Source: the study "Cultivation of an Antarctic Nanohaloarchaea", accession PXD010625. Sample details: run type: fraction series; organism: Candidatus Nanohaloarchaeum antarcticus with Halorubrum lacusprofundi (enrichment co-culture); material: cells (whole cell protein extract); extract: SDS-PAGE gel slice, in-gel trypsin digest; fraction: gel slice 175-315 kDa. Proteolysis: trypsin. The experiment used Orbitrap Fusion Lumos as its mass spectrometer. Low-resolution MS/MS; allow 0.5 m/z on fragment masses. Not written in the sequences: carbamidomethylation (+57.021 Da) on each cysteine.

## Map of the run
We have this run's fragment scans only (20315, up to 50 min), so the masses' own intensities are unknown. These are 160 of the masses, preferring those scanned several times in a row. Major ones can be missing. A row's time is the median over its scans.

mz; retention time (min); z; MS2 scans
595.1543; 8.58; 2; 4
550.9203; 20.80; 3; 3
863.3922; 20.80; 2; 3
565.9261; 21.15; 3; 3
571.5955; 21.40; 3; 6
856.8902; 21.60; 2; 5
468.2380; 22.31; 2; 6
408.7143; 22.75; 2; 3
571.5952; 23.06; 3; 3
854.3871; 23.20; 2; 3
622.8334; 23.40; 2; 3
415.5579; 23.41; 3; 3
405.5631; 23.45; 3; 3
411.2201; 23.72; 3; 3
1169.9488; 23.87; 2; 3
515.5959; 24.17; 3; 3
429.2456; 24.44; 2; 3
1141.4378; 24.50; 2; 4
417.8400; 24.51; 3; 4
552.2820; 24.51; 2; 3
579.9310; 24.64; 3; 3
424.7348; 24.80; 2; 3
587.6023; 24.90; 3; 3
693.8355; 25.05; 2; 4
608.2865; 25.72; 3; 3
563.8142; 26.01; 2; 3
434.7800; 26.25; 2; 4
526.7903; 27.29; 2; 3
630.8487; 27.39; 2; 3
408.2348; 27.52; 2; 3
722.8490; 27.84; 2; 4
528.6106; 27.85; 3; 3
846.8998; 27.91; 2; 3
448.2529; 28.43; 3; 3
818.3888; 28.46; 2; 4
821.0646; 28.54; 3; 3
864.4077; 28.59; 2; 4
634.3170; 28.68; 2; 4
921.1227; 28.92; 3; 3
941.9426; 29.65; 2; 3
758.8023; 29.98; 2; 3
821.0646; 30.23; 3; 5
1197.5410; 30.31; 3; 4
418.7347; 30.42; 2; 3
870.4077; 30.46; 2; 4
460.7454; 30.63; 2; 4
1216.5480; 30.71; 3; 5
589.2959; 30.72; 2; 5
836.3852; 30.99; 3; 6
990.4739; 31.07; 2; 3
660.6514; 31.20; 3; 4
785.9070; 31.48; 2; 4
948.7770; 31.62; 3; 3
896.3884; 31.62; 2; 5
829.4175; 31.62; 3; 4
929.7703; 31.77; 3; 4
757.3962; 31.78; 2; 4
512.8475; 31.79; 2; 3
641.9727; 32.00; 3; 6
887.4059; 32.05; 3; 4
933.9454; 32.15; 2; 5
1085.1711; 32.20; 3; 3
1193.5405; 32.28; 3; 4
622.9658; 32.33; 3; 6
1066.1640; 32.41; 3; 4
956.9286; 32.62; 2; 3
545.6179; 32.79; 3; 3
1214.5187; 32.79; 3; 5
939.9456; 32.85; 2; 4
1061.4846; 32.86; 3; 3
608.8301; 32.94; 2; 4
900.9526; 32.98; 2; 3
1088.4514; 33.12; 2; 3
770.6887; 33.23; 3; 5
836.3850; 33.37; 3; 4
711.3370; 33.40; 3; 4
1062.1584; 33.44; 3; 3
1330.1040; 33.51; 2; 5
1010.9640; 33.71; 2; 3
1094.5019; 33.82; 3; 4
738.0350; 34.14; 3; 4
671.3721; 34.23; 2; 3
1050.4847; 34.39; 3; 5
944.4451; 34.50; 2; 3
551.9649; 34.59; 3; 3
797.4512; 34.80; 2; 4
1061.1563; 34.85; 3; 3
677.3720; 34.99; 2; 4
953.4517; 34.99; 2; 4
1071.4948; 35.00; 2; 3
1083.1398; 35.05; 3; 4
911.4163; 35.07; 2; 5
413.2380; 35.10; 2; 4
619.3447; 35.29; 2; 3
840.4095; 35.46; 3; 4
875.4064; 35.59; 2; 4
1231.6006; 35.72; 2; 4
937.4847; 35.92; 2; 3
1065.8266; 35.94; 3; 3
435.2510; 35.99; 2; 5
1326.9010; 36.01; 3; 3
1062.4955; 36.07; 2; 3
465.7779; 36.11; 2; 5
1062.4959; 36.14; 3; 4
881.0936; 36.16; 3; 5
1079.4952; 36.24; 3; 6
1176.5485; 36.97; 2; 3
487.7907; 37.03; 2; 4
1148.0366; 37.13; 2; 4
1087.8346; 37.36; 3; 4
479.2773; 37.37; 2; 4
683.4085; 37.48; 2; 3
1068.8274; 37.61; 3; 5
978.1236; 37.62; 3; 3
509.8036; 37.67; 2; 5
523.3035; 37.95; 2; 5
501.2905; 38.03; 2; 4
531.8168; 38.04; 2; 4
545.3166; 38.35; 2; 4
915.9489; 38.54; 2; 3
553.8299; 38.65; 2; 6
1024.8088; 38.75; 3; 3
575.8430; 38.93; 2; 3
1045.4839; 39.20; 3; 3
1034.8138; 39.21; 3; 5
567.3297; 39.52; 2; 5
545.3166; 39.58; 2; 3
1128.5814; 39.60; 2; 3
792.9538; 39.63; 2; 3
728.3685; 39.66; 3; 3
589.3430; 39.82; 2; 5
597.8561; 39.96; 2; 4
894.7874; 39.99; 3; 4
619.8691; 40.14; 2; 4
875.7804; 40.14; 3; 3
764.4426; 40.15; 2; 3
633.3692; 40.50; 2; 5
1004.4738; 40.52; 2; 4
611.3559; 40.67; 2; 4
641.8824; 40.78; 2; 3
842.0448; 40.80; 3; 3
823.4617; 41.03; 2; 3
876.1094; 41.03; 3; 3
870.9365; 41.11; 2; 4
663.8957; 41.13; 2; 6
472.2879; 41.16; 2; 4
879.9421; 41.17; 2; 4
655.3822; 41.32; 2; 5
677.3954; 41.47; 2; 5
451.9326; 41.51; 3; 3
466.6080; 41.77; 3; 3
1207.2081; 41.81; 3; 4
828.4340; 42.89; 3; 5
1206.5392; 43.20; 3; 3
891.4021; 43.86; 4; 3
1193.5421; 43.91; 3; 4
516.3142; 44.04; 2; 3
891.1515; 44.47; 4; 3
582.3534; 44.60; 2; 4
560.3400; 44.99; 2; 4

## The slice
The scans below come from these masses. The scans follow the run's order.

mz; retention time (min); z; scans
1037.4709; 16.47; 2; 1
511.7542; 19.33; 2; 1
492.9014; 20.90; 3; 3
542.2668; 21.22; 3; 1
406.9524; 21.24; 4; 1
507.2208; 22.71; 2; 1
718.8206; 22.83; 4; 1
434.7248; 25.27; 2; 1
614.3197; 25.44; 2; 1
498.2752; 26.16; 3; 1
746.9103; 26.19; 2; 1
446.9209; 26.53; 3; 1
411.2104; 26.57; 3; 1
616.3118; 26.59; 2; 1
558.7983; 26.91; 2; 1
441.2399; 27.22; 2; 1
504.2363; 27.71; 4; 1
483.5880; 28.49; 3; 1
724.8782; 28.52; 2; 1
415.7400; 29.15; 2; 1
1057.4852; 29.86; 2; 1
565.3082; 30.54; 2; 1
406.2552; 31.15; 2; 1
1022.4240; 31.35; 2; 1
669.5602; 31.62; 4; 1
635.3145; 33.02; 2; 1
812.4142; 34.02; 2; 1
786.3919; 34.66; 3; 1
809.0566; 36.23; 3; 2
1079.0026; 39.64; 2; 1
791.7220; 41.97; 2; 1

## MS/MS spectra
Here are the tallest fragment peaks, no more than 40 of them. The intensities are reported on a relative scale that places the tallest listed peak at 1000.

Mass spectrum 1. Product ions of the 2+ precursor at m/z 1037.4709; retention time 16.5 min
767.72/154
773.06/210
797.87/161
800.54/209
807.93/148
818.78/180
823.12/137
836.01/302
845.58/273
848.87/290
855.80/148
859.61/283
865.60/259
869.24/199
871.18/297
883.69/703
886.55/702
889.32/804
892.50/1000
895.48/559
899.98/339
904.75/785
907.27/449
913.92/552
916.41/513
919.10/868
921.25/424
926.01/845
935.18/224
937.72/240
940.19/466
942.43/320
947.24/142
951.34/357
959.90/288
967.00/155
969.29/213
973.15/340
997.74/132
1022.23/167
What it could be: unidentified

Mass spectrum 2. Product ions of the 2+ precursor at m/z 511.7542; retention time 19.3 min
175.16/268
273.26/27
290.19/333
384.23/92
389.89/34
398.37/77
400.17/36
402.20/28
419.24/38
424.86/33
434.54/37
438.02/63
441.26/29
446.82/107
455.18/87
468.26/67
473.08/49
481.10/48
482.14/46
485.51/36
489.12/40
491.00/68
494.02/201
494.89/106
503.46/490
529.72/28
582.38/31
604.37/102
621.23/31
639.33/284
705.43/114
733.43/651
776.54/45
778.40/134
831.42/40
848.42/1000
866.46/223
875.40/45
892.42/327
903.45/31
What it could be: {"INRGYEDR": 0.99}
Assignments: 175.16 = y1, 290.19 = y2, 384.23 = b3, 398.37 = y6 2+, 402.20 = y3-NH3, 419.24 = y3, 441.26 = b4, 455.18 = y7 2+, 582.38 = y4, 604.37 = b5, 621.23 = y5-H2O, 639.33 = y5, 705.43 = a6, 733.43 = b6, 778.40 = y6-NH3, 831.42 = b7-NH3, 848.42 = b7, 892.42 = y7-NH3

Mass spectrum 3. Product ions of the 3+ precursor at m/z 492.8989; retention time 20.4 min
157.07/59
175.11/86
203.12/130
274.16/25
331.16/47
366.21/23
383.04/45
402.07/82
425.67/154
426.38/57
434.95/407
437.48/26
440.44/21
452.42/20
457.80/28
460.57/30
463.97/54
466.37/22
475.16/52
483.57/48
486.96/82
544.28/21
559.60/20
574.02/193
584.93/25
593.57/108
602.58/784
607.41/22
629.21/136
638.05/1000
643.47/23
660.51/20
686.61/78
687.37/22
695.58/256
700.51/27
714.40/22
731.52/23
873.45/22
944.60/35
What it could be: {"SDAGYDHATVERR": 0.99}
Assignments: 175.11 = y1, 203.12 = b2, 274.16 = b3, 366.21 = y6 2+, 402.07 = y10 3+, 425.67 = y11 3+ or y7-H2O 2+, 434.95 = y7 2+, 486.96 = precursor-H2O 3+, 574.02 = y9 2+ or b11 2+, 593.57 = y10-H2O 2+, 602.58 = y10 2+, 629.21 = y11-H2O 2+ or y11-NH3 2+, 638.05 = y11 2+, 660.51 = y5, 695.58 = y12 2+, 714.40 = y6-NH3, 731.52 = y6

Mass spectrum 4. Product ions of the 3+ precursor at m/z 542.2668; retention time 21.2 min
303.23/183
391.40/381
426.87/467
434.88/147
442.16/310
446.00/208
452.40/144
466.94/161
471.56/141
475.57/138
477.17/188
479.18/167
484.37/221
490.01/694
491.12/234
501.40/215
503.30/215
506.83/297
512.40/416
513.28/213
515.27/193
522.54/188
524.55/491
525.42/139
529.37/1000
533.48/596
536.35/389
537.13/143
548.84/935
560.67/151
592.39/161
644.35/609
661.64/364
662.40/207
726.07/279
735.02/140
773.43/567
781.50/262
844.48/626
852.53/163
What it could be: {"RAVDAMEAHDPEKR": 0.99}
Assignments: 303.23 = y2, 391.40 = y6 2+, 426.87 = y7 2+, 466.94 = y12 3+, 529.37 = y4, 536.35 = precursor-H2O 3+, 548.84 = b10 2+, 592.39 = y10 2+, 644.35 = y5 or b6, 661.64 = b12 2+, 726.07 = b13 2+ or y13-H2O 2+, 735.02 = y13 2+, 773.43 = b7, 781.50 = y6, 844.48 = b8, 852.53 = y7

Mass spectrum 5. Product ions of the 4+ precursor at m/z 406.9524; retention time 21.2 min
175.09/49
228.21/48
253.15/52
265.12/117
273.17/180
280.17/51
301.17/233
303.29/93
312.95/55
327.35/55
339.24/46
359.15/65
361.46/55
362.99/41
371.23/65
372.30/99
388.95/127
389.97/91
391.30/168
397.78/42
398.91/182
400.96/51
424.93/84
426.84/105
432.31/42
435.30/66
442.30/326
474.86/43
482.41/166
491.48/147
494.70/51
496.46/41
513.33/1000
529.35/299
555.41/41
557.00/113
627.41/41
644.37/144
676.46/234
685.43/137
The same neutral mass as scan 4, at another charge and at about the same time. Shared peaks include that scan's y2, y4, y6 2+ and y7 2+.
What it could be: {"RAVDAMEAHDPEKR": 0.99}
Assignments: 175.09 = y1, 228.21 = b2, 265.12 = y4 2+, 303.29 = y2, 327.35 = b3, 391.30 = y6 2+, 398.91 = b11 3+, 426.84 = y7 2+, 432.31 = y3, 442.30 = b4, 482.41 = b9-H2O 2+ or y8-H2O 2+, 491.48 = y8 2+ or b9 2+, 513.33 = b5, 529.35 = y4, 557.00 = y9 2+, 644.37 = y5 or b6

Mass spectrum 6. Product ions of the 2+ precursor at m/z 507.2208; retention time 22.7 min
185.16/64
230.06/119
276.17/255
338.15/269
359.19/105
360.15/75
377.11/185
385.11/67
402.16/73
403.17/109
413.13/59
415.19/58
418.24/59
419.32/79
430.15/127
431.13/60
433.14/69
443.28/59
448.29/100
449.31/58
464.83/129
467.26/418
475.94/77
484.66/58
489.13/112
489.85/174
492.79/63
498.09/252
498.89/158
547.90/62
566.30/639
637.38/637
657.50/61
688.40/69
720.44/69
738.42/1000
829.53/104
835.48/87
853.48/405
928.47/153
What it could be: {"CDTAVEYR": 0.99}
Assignments: 276.17 = b2, 338.15 = y2, 359.19 = b3-H2O, 377.11 = b3, 418.24 = y7-H2O 2+, 430.15 = b4-H2O, 448.29 = b4, 467.26 = y3, 498.09 = precursor-H2O 2+, 566.30 = y4, 637.38 = y5, 720.44 = y6-H2O, 738.42 = y6, 835.48 = y7-H2O, 853.48 = y7

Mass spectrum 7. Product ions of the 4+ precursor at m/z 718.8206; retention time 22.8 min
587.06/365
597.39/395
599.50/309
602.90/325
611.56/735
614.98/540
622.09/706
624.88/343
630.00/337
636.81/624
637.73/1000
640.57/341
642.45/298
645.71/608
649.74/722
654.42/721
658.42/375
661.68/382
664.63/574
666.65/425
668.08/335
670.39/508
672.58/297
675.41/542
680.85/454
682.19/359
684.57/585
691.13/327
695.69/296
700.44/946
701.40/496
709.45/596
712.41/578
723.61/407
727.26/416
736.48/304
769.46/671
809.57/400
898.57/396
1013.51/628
What it could be: {"KQPDKDETDEDSTQNQDEGPEIEPK": 0.90}
Assignments: 597.39 = b5, 642.45 = b11-H2O 2+, 712.41 = y6 or b6, 769.46 = y7, 809.57 = b14 2+, 898.57 = y8, 1013.51 = y9

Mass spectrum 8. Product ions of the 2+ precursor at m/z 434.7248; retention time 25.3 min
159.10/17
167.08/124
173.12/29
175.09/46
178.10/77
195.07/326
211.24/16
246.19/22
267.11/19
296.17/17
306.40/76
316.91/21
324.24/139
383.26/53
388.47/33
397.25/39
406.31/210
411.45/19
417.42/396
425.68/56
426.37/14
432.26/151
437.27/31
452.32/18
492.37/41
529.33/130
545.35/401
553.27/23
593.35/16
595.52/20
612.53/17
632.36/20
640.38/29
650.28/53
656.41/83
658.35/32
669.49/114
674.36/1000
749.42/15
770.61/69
What it could be: {"GHELWAR": 0.99}
Assignments: 159.10 = imm(W), 167.08 = a2, 175.09 = y1, 178.10 = b2-NH3, 195.07 = b2, 246.19 = y2, 296.17 = a3, 324.24 = b3, 397.25 = y6-H2O 2+, 406.31 = y6 2+, 425.68 = precursor-H2O 2+, 432.26 = y3, 437.27 = b4, 545.35 = y4, 656.41 = y5-H2O, 674.36 = y5

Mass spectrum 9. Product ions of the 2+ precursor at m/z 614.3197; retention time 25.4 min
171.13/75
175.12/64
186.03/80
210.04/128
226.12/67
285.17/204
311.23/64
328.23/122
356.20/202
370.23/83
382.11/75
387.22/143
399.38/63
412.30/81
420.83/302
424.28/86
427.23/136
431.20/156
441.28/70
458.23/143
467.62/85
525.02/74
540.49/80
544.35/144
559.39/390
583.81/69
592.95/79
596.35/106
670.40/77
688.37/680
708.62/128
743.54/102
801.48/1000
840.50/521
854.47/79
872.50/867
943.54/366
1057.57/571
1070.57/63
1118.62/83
What it could be: {"AVNAALETAPDR": 0.99}
Assignments: 171.13 = b2, 175.12 = y1, 285.17 = b3, 328.23 = a4, 356.20 = b4, 370.23 = y3-NH3, 387.22 = y3, 399.38 = a5, 427.23 = b5, 441.28 = y4-NH3, 458.23 = y4, 540.49 = b6, 559.39 = y5, 670.40 = y6-H2O, 688.37 = y6, 801.48 = y7, 854.47 = y8-H2O, 872.50 = y8, 943.54 = y9, 1057.57 = y10

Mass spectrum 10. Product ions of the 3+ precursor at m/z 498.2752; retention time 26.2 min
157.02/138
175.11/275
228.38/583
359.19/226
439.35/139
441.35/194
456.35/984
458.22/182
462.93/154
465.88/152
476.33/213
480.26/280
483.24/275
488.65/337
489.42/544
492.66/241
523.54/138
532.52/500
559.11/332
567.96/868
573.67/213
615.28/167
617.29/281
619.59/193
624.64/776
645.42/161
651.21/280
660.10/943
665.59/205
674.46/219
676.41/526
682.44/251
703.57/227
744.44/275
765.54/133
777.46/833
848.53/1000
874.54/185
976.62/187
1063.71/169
What it could be: {"SSALASKATGYPIAR": 0.99}
Assignments: 157.02 = b2-H2O or y1-H2O, 175.11 = y1 or b2, 359.19 = b4 or y3, 439.35 = y4-NH3, 456.35 = y4, 480.26 = y9-NH3 2+ or y9-H2O 2+, 488.65 = y9 2+, 492.66 = precursor-H2O 3+, 523.54 = y10-H2O 2+, 532.52 = y10 2+, 567.96 = y11 2+ or b12 2+, 624.64 = y12 2+ or b13 2+, 645.42 = b7, 660.10 = y13 2+ or b14 2+, 676.41 = y6, 703.57 = y14 2+, 777.46 = y7, 848.53 = y8, 874.54 = b10, 976.62 = y9, 1063.71 = y10

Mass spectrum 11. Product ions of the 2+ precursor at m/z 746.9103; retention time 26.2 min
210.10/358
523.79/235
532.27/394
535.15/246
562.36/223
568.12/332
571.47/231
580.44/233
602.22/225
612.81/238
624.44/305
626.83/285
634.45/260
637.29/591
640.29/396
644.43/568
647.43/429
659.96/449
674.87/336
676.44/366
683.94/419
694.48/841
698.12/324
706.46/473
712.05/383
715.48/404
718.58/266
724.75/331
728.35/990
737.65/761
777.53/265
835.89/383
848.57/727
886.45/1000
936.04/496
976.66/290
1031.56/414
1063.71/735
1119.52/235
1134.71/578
The same neutral mass as scan 10, in a different charge state and at about the same time. The peaks in common include scan 10's y6, y7, y8, y9 and y10.
What it could be: {"SSALASKATGYPIAR": 0.99}
Assignments: 568.12 = y11 2+ or b12 2+, 624.44 = y12 2+ or b13 2+, 659.96 = y13 2+ or b14 2+, 676.44 = y6, 737.65 = precursor-H2O 2+, 777.53 = y7, 848.57 = y8, 976.66 = y9, 1063.71 = y10, 1134.71 = y11

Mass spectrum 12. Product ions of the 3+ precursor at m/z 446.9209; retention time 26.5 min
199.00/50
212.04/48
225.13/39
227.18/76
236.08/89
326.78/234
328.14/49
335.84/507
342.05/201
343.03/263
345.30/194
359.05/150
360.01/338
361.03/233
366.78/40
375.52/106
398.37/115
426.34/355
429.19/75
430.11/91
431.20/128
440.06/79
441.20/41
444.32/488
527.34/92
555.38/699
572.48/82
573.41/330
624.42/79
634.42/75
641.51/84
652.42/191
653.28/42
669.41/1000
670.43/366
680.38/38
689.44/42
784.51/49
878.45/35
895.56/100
What it could be: {"RLGVENPEVAVR": 0.99}
Assignments: 335.84 = y6 2+, 345.30 = y3, 398.37 = a4, 426.34 = b4, 444.32 = y4, 527.34 = a5, 555.38 = b5, 573.41 = y5, 652.42 = y6-H2O or b6-NH3, 669.41 = b6, 784.51 = y7, 878.45 = b8-NH3, 895.56 = b8

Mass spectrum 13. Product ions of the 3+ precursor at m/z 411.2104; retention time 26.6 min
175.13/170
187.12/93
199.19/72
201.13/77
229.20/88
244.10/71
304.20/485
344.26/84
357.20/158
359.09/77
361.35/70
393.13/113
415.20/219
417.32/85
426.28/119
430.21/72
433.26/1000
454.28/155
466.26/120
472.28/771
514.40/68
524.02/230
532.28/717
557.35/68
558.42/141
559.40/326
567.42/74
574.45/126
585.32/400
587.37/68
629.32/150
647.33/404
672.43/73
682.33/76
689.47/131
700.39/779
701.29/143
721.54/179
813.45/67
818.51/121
What it could be: {"KDLDLDVEER": 0.99}
Assignments: 175.13 = y1, 244.10 = b2, 304.20 = y2, 357.20 = b3, 415.20 = y3-H2O, 433.26 = y3, 454.28 = b4-H2O, 472.28 = b4, 514.40 = y4-H2O, 532.28 = y4, 567.42 = b5-H2O, 585.32 = b5, 629.32 = y5-H2O, 647.33 = y5, 682.33 = b6-H2O, 700.39 = b6, 701.29 = b6 M+1

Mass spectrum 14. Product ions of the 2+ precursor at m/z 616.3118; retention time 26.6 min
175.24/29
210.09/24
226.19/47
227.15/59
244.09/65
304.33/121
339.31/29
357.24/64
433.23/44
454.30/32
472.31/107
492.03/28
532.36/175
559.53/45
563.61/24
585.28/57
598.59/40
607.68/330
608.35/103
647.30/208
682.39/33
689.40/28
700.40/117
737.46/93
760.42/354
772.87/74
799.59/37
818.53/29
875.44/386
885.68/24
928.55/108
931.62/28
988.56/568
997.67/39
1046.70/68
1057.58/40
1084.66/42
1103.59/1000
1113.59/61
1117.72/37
The same neutral mass as scan 13, at another charge and at about the same time. Shared peaks include scan 13's b4, b5, b6, y1, y2, y3, y4 and y5.
What it could be: {"KDLDLDVEER": 0.99}
Assignments: 175.24 = y1, 226.19 = b2-H2O, 227.15 = b2-NH3, 244.09 = b2, 304.33 = y2, 339.31 = b3-H2O, 357.24 = b3, 433.23 = y3, 454.30 = b4-H2O, 472.31 = b4, 532.36 = y4, 585.28 = b5, 607.68 = precursor-H2O 2+, 647.30 = y5, 682.39 = b6-H2O, 700.40 = b6, 760.42 = y6, 799.59 = b7, 875.44 = y7, 928.55 = b8, 988.56 = y8, 1057.58 = b9, 1103.59 = y9

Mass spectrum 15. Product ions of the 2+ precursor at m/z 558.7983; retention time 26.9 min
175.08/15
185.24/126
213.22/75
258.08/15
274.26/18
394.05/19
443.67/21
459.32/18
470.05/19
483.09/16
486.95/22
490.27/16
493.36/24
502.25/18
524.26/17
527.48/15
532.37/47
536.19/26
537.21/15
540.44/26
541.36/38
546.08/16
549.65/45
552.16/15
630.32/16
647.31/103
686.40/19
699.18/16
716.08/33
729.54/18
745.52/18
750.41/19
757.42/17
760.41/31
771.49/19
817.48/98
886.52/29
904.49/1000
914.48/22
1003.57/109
What it could be: {"IVSGIDEEVR": 0.99}
Assignments: 185.24 = a2, 213.22 = b2, 274.26 = y2, 493.36 = y9-H2O 2+, 532.37 = y4, 647.31 = y5, 760.41 = y6, 817.48 = y7, 886.52 = y8-H2O, 904.49 = y8, 914.48 = a9, 1003.57 = y9

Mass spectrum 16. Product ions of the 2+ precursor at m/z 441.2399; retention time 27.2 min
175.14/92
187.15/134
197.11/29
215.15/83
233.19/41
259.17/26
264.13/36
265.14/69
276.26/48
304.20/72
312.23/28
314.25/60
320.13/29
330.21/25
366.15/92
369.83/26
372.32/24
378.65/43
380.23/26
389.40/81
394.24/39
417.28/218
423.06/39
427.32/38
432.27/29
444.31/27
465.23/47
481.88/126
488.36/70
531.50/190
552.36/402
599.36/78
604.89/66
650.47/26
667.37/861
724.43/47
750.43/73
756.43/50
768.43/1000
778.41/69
What it could be: {"ITDYLTR": 0.99}
Assignments: 175.14 = y1, 187.15 = a2, 197.11 = b2-H2O, 215.15 = b2, 259.17 = y2-NH3, 276.26 = y2, 312.23 = b3-H2O, 330.21 = b3, 372.32 = y3-NH3, 389.40 = y3, 432.27 = precursor-H2O 2+, 465.23 = a4, 552.36 = y4, 667.37 = y5, 750.43 = y6-H2O, 768.43 = y6

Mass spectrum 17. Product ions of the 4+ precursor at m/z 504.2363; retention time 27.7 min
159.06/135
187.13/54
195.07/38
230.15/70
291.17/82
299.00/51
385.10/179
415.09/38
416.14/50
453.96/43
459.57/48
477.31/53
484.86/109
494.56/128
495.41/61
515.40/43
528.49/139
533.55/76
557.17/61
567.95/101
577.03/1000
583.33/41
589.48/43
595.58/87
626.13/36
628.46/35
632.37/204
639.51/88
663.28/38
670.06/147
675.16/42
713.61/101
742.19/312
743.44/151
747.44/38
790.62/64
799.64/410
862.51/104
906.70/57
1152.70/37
What it could be: {"TQDADGSWPHRVWADSGK picked at isotope +1": 0.99}
Assignments: 159.06 = imm(W), 187.13 = y2-NH3, 230.15 = b2, 291.17 = y3, 385.10 = y10 3+, 416.14 = b4, 477.31 = y5, 528.49 = y9 2+, 533.55 = y14 3+, 557.17 = y15 3+, 567.95 = y10-H2O 2+, 577.03 = y10 2+, 595.58 = y16 3+, 632.37 = y17-H2O 3+ or y17-NH3 3+, 663.28 = y6, 670.06 = y11 2+, 675.16 = b7, 713.61 = y12 2+, 742.19 = y13 2+, 790.62 = y14-H2O 2+, 799.64 = y14 2+, 1152.70 = y10

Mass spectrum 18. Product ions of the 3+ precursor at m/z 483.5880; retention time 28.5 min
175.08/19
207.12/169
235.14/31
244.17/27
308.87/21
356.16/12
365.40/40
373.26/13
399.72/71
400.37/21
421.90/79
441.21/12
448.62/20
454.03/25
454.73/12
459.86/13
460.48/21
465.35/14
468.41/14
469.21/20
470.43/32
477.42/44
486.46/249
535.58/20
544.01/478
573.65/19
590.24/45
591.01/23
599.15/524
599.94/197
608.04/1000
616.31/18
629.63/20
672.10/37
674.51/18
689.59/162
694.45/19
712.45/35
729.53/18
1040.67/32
What it could be: {"AYQDELIEGVRR": 0.99}
Assignments: 207.12 = a2, 235.14 = b2, 308.87 = y5 2+, 365.40 = y6 2+, 421.90 = y7 2+, 470.43 = y4-NH3, 486.46 = y8 2+, 544.01 = y9 2+, 590.24 = b5-NH3, 608.04 = y10 2+, 689.59 = y11 2+, 712.45 = y6-NH3, 729.53 = y6

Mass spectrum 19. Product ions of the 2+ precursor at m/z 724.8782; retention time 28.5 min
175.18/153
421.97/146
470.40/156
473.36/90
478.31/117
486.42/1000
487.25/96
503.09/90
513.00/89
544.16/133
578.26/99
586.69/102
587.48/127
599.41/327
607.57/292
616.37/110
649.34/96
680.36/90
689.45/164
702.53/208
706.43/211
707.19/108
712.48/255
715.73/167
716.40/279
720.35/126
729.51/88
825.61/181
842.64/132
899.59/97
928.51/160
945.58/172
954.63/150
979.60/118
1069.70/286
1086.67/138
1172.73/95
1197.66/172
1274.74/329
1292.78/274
The same neutral mass as scan 18, at another charge and at about the same time. Shared peaks include that scan's y6, y7 2+, y8 2+, y9 2+ and y11 2+.
What it could be: {"AYQDELIEGVRR": 0.99}
Assignments: 175.18 = y1, 421.97 = y7 2+, 470.40 = y4-NH3, 478.31 = b4, 486.42 = y8 2+, 544.16 = y9 2+, 599.41 = y5-NH3, 616.37 = y5, 689.45 = y11 2+, 712.48 = y6-NH3, 720.35 = b6, 729.51 = y6, 825.61 = y7-NH3, 842.64 = y7, 945.58 = b8-NH3, 954.63 = y8-NH3, 1069.70 = y9-NH3, 1086.67 = y9, 1197.66 = y10-NH3, 1274.74 = b11

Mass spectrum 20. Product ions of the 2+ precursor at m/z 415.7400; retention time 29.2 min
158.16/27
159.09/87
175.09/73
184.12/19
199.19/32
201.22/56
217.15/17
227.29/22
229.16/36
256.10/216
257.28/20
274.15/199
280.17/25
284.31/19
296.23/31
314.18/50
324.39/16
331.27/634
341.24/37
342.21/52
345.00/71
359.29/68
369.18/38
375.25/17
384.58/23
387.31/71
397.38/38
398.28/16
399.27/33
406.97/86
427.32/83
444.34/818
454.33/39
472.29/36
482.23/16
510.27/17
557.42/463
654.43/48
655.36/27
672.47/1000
What it could be: {"GTDLLGVR": 0.99}
Assignments: 158.16 = y1-NH3, 159.09 = b2, 175.09 = y1, 256.10 = b3-H2O, 274.15 = b3 or y2, 314.18 = y3-NH3, 331.27 = y3, 369.18 = b4-H2O, 406.97 = precursor-H2O 2+, 427.32 = y4-NH3, 444.34 = y4, 472.29 = a5, 557.42 = y5, 654.43 = y6-H2O, 672.47 = y6

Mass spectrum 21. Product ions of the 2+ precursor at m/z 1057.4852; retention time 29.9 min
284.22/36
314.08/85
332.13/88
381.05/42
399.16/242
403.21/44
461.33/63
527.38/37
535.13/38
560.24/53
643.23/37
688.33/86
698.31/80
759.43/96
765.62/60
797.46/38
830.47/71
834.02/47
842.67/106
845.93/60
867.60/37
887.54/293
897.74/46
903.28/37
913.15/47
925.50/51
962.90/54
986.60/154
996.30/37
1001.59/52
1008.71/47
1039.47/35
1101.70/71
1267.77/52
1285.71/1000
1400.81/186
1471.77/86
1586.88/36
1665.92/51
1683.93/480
What it could be: {"[+42.0106]-SSDVPDADPSDVGAAQVTNAR": 0.99}
Assignments: 314.08 = b3-H2O, 332.13 = b3, 403.21 = a4, 461.33 = y4, 560.24 = y5, 643.23 = b6, 688.33 = y6, 759.43 = y7, 830.47 = y8, 842.67 = y17 2+, 887.54 = y9, 986.60 = y10, 1101.70 = y11, 1267.77 = y13-H2O, 1285.71 = y13, 1400.81 = y14, 1471.77 = y15, 1586.88 = y16, 1665.92 = y17-H2O, 1683.93 = y17

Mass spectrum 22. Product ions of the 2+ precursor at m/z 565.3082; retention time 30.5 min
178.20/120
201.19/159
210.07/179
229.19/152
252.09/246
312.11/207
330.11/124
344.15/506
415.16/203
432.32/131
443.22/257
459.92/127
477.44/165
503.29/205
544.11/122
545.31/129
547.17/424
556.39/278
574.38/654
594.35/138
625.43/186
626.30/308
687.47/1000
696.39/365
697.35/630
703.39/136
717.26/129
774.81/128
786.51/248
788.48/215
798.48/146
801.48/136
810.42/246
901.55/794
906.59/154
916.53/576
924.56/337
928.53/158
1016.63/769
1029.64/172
What it could be: {"IDDVIAAGDLK": 0.99}
Assignments: 201.19 = a2, 229.19 = b2, 252.09 = y5 2+, 344.15 = b3, 432.32 = y4, 443.22 = b4, 503.29 = y5, 574.38 = y6, 687.47 = y7, 786.51 = y8, 901.55 = y9, 1016.63 = y10

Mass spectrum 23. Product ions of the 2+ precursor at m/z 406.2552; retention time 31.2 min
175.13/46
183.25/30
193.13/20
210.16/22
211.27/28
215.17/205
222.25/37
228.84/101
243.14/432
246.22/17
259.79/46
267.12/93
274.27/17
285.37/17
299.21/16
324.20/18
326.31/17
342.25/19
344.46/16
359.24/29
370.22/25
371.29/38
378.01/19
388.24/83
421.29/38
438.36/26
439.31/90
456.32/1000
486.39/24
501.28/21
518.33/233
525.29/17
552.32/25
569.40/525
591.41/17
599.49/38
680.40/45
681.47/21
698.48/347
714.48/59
What it could be: {"IEIPIAR": 0.98}
Assignments: 175.13 = y1, 215.17 = a2, 228.84 = y4 2+, 243.14 = b2, 246.22 = y2, 359.24 = y3, 438.36 = y4-H2O, 439.31 = y4-NH3, 456.32 = y4, 552.32 = y5-NH3, 569.40 = y5, 680.40 = y6-H2O, 698.48 = y6

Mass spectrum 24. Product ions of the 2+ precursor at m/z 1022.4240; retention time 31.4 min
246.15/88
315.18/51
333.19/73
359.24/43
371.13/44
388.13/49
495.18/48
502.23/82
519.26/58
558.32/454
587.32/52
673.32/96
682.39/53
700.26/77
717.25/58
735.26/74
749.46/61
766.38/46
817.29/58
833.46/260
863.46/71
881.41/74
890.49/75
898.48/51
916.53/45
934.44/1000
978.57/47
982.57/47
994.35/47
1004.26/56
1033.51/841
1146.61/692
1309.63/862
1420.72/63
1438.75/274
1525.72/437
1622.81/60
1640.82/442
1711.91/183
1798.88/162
What it could be: {"MNSADSEYLVTCDGYYR": 0.99}
Assignments: 246.15 = b2, 315.18 = b3-H2O, 333.19 = b3, 502.23 = b5-NH3, 519.26 = b5, 558.32 = y4, 673.32 = y5, 717.25 = b7-H2O, 735.26 = b7, 833.46 = y6, 881.41 = b8-NH3, 898.48 = b8, 916.53 = y7-H2O, 934.44 = y7, 994.35 = b9-NH3, 1033.51 = y8, 1146.61 = y9, 1309.63 = y10, 1420.72 = y11-H2O, 1438.75 = y11, 1525.72 = y12, 1622.81 = y13-H2O, 1640.82 = y13, 1711.91 = y14, 1798.88 = y15

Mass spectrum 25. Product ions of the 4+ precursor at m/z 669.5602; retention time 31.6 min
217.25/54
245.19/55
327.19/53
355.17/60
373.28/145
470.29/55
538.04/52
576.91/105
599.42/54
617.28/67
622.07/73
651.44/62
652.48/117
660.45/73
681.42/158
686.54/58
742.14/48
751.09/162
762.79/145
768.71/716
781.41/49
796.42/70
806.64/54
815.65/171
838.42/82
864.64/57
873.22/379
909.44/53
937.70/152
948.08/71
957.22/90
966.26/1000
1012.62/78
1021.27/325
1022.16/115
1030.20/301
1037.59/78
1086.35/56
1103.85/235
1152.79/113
What it could be: {"VDGTPFQGEDEEELRGGLEEHGFK": 0.90}
Assignments: 355.17 = b4-H2O, 373.28 = b4 or b7 2+, 622.07 = y11 2+, 652.48 = b12 2+, 686.54 = y12 2+, 751.09 = y13 2+, 768.71 = y20 3+, 815.65 = y14 2+, 873.22 = y15 2+, 937.70 = y16 2+, 966.26 = y17 2+, 1030.20 = y18 2+ or b19 2+, 1103.85 = y19 2+

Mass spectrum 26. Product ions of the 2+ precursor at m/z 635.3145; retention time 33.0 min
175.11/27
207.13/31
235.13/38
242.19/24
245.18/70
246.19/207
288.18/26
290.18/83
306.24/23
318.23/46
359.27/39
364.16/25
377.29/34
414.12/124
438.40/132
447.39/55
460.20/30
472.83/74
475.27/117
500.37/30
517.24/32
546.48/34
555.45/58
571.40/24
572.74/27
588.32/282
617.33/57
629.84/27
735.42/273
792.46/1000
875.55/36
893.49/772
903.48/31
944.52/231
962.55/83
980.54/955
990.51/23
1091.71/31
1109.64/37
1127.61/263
What it could be: {"AAFSTGFLNDAR": 0.99}
Assignments: 175.11 = y1, 246.19 = y2, 290.18 = b3, 377.29 = b4, 438.40 = y8-H2O 2+, 447.39 = y8 2+, 460.20 = b5-H2O, 475.27 = y4, 517.24 = b6-H2O, 571.40 = y5-NH3, 588.32 = y5, 735.42 = y6, 792.46 = y7, 875.55 = y8-H2O, 893.49 = y8, 962.55 = y9-H2O, 980.54 = y9, 1109.64 = y10-H2O, 1127.61 = y10

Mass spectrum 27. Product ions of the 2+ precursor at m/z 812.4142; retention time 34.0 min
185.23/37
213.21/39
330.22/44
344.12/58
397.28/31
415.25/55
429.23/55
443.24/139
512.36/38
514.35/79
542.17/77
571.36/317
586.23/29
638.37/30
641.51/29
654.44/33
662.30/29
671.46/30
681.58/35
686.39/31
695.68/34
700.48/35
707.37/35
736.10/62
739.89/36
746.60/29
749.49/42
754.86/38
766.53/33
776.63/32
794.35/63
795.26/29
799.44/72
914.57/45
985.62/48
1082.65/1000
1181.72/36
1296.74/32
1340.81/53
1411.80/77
What it could be: {"VLDDVPADLDPVAER": 0.99}
Assignments: 185.23 = a2, 213.21 = b2, 415.25 = a4, 443.24 = b4, 514.35 = a5, 571.36 = y5, 686.39 = y6, 799.44 = y7, 914.57 = y8, 985.62 = y9, 1082.65 = y10, 1181.72 = y11, 1296.74 = y12, 1411.80 = y13

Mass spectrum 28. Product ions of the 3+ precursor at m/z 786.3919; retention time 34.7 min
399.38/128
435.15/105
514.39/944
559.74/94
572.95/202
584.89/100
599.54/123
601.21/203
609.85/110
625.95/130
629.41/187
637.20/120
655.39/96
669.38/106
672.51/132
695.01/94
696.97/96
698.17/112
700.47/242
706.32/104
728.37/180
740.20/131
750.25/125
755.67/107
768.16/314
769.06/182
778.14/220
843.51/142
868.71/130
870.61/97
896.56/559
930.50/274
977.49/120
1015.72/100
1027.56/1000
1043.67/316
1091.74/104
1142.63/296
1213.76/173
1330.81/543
What it could be: {"LSERDVPVFTADPSDVDPLER": 0.99}
Assignments: 399.38 = b7 2+ or y3-H2O, 514.39 = y4, 572.95 = b10 2+, 599.54 = b11-H2O 2+, 629.41 = y5, 700.47 = b6, 728.37 = y6, 843.51 = y7, 896.56 = b8, 930.50 = y8, 1027.56 = y9, 1043.67 = b9, 1142.63 = y10, 1213.76 = y11, 1330.81 = b12

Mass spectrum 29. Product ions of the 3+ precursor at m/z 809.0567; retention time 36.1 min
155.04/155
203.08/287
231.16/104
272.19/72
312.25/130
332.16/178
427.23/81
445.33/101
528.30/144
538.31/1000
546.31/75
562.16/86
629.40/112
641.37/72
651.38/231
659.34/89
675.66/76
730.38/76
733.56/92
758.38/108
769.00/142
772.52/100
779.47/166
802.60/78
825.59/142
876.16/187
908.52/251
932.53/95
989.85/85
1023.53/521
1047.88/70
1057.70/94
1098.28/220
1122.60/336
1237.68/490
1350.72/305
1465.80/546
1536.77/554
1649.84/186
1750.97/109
What it could be: {"VMTDDLTLADLDVDEQIPEHR": 0.99}
Assignments: 203.08 = a2, 231.16 = b2, 312.25 = y2, 332.16 = b3, 538.31 = y4, 562.16 = b5, 651.38 = y5, 675.66 = y11 2+, 733.56 = y12 2+, 758.38 = b7-H2O, 769.00 = y13 2+, 779.47 = y6, 825.59 = y14 2+, 876.16 = y15 2+, 908.52 = y7, 932.53 = y16 2+ or a9, 989.85 = y17 2+, 1023.53 = y8, 1047.88 = y18 2+, 1057.70 = b19 2+, 1098.28 = y19 2+, 1122.60 = y9, 1237.68 = y10, 1350.72 = y11, 1465.80 = y12, 1536.77 = y13, 1649.84 = y14, 1750.97 = y15

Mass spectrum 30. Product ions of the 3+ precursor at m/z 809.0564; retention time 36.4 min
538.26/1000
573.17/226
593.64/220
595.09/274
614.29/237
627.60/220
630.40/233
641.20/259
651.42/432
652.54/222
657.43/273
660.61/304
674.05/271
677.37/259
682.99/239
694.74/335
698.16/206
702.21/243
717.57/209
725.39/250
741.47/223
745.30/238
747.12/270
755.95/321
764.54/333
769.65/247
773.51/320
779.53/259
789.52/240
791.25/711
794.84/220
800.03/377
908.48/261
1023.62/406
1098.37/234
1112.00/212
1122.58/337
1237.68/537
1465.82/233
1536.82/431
The same precursor as scan 29 and at about the same time. Shared peaks include scan 29's y6, y7, y8, y9, y10, y12, y13 and y19 2+.
What it could be: {"VMTDDLTLADLDVDEQIPEHR": 0.99}
Assignments: 538.26 = y4, 595.09 = b11 2+, 651.42 = y5, 657.43 = b6-H2O, 660.61 = y17 3+, 702.21 = b13 2+, 779.53 = y6, 908.48 = y7, 1023.62 = y8, 1098.37 = y19 2+, 1122.58 = y9, 1237.68 = y10, 1465.82 = y12, 1536.82 = y13

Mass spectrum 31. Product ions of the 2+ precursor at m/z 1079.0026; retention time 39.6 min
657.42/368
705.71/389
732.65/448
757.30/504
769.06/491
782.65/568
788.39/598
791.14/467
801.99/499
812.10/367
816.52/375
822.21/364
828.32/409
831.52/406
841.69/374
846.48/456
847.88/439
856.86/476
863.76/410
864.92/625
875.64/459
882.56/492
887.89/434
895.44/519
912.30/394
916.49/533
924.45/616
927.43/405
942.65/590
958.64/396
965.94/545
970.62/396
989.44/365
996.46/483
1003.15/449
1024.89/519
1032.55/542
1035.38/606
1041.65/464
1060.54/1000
What it could be: no reliable match

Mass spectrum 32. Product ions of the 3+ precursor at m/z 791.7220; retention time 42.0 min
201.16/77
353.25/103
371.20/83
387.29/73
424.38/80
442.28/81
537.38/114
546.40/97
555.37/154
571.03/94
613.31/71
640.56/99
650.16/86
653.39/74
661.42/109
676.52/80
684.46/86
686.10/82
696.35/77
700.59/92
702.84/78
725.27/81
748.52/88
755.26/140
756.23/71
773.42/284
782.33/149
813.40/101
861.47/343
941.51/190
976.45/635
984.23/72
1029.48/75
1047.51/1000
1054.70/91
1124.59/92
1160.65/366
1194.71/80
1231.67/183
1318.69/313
What it could be: {"EAVAAIEEQLSAIADAEDEIER picked at isotope +1": 0.99}
Assignments: 201.16 = b2, 353.25 = b4-H2O, 371.20 = b4, 424.38 = b5-H2O, 442.28 = b5, 537.38 = b6-H2O, 546.40 = y4, 555.37 = b6, 661.42 = y5, 684.46 = b7, 773.42 = y6-NH3, 813.40 = b8, 861.47 = y7, 941.51 = b9, 976.45 = y8, 1029.48 = y9-H2O, 1047.51 = y9, 1054.70 = b10, 1124.59 = b11-NH3, 1160.65 = y10, 1194.71 = b12-H2O, 1231.67 = y11, 1318.69 = y12

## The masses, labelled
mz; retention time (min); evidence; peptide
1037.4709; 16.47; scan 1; unlabelled
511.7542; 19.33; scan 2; INRGYEDR
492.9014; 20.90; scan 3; SDAGYDHATVERR
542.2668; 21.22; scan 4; RAVDAMEAHDPEKR
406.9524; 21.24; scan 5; RAVDAMEAHDPEKR
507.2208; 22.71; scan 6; CDTAVEYR
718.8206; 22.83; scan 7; KQPDKDETDEDSTQNQDEGPEIEPK
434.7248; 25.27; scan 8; GHELWAR
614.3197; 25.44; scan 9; AVNAALETAPDR
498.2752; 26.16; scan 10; SSALASKATGYPIAR
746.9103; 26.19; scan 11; SSALASKATGYPIAR
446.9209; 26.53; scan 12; RLGVENPEVAVR
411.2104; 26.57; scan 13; KDLDLDVEER
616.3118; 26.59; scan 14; KDLDLDVEER
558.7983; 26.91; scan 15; IVSGIDEEVR
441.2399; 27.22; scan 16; ITDYLTR
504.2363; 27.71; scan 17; TQDADGSWPHRVWADSGK picked at isotope +1
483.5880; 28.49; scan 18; AYQDELIEGVRR
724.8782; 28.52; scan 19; AYQDELIEGVRR
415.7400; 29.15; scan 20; GTDLLGVR
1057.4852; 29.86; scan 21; [+42.0106]-SSDVPDADPSDVGAAQVTNAR
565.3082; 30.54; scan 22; IDDVIAAGDLK
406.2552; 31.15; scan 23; IEIPIAR
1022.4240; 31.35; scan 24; MNSADSEYLVTCDGYYR
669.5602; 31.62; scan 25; VDGTPFQGEDEEELRGGLEEHGFK
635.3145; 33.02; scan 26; AAFSTGFLNDAR
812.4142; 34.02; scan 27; VLDDVPADLDPVAER
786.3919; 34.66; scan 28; LSERDVPVFTADPSDVDPLER
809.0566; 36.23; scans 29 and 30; VMTDDLTLADLDVDEQIPEHR
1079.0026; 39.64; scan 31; unlabelled
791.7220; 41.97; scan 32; EAVAAIEEQLSAIADAEDEIER picked at isotope +1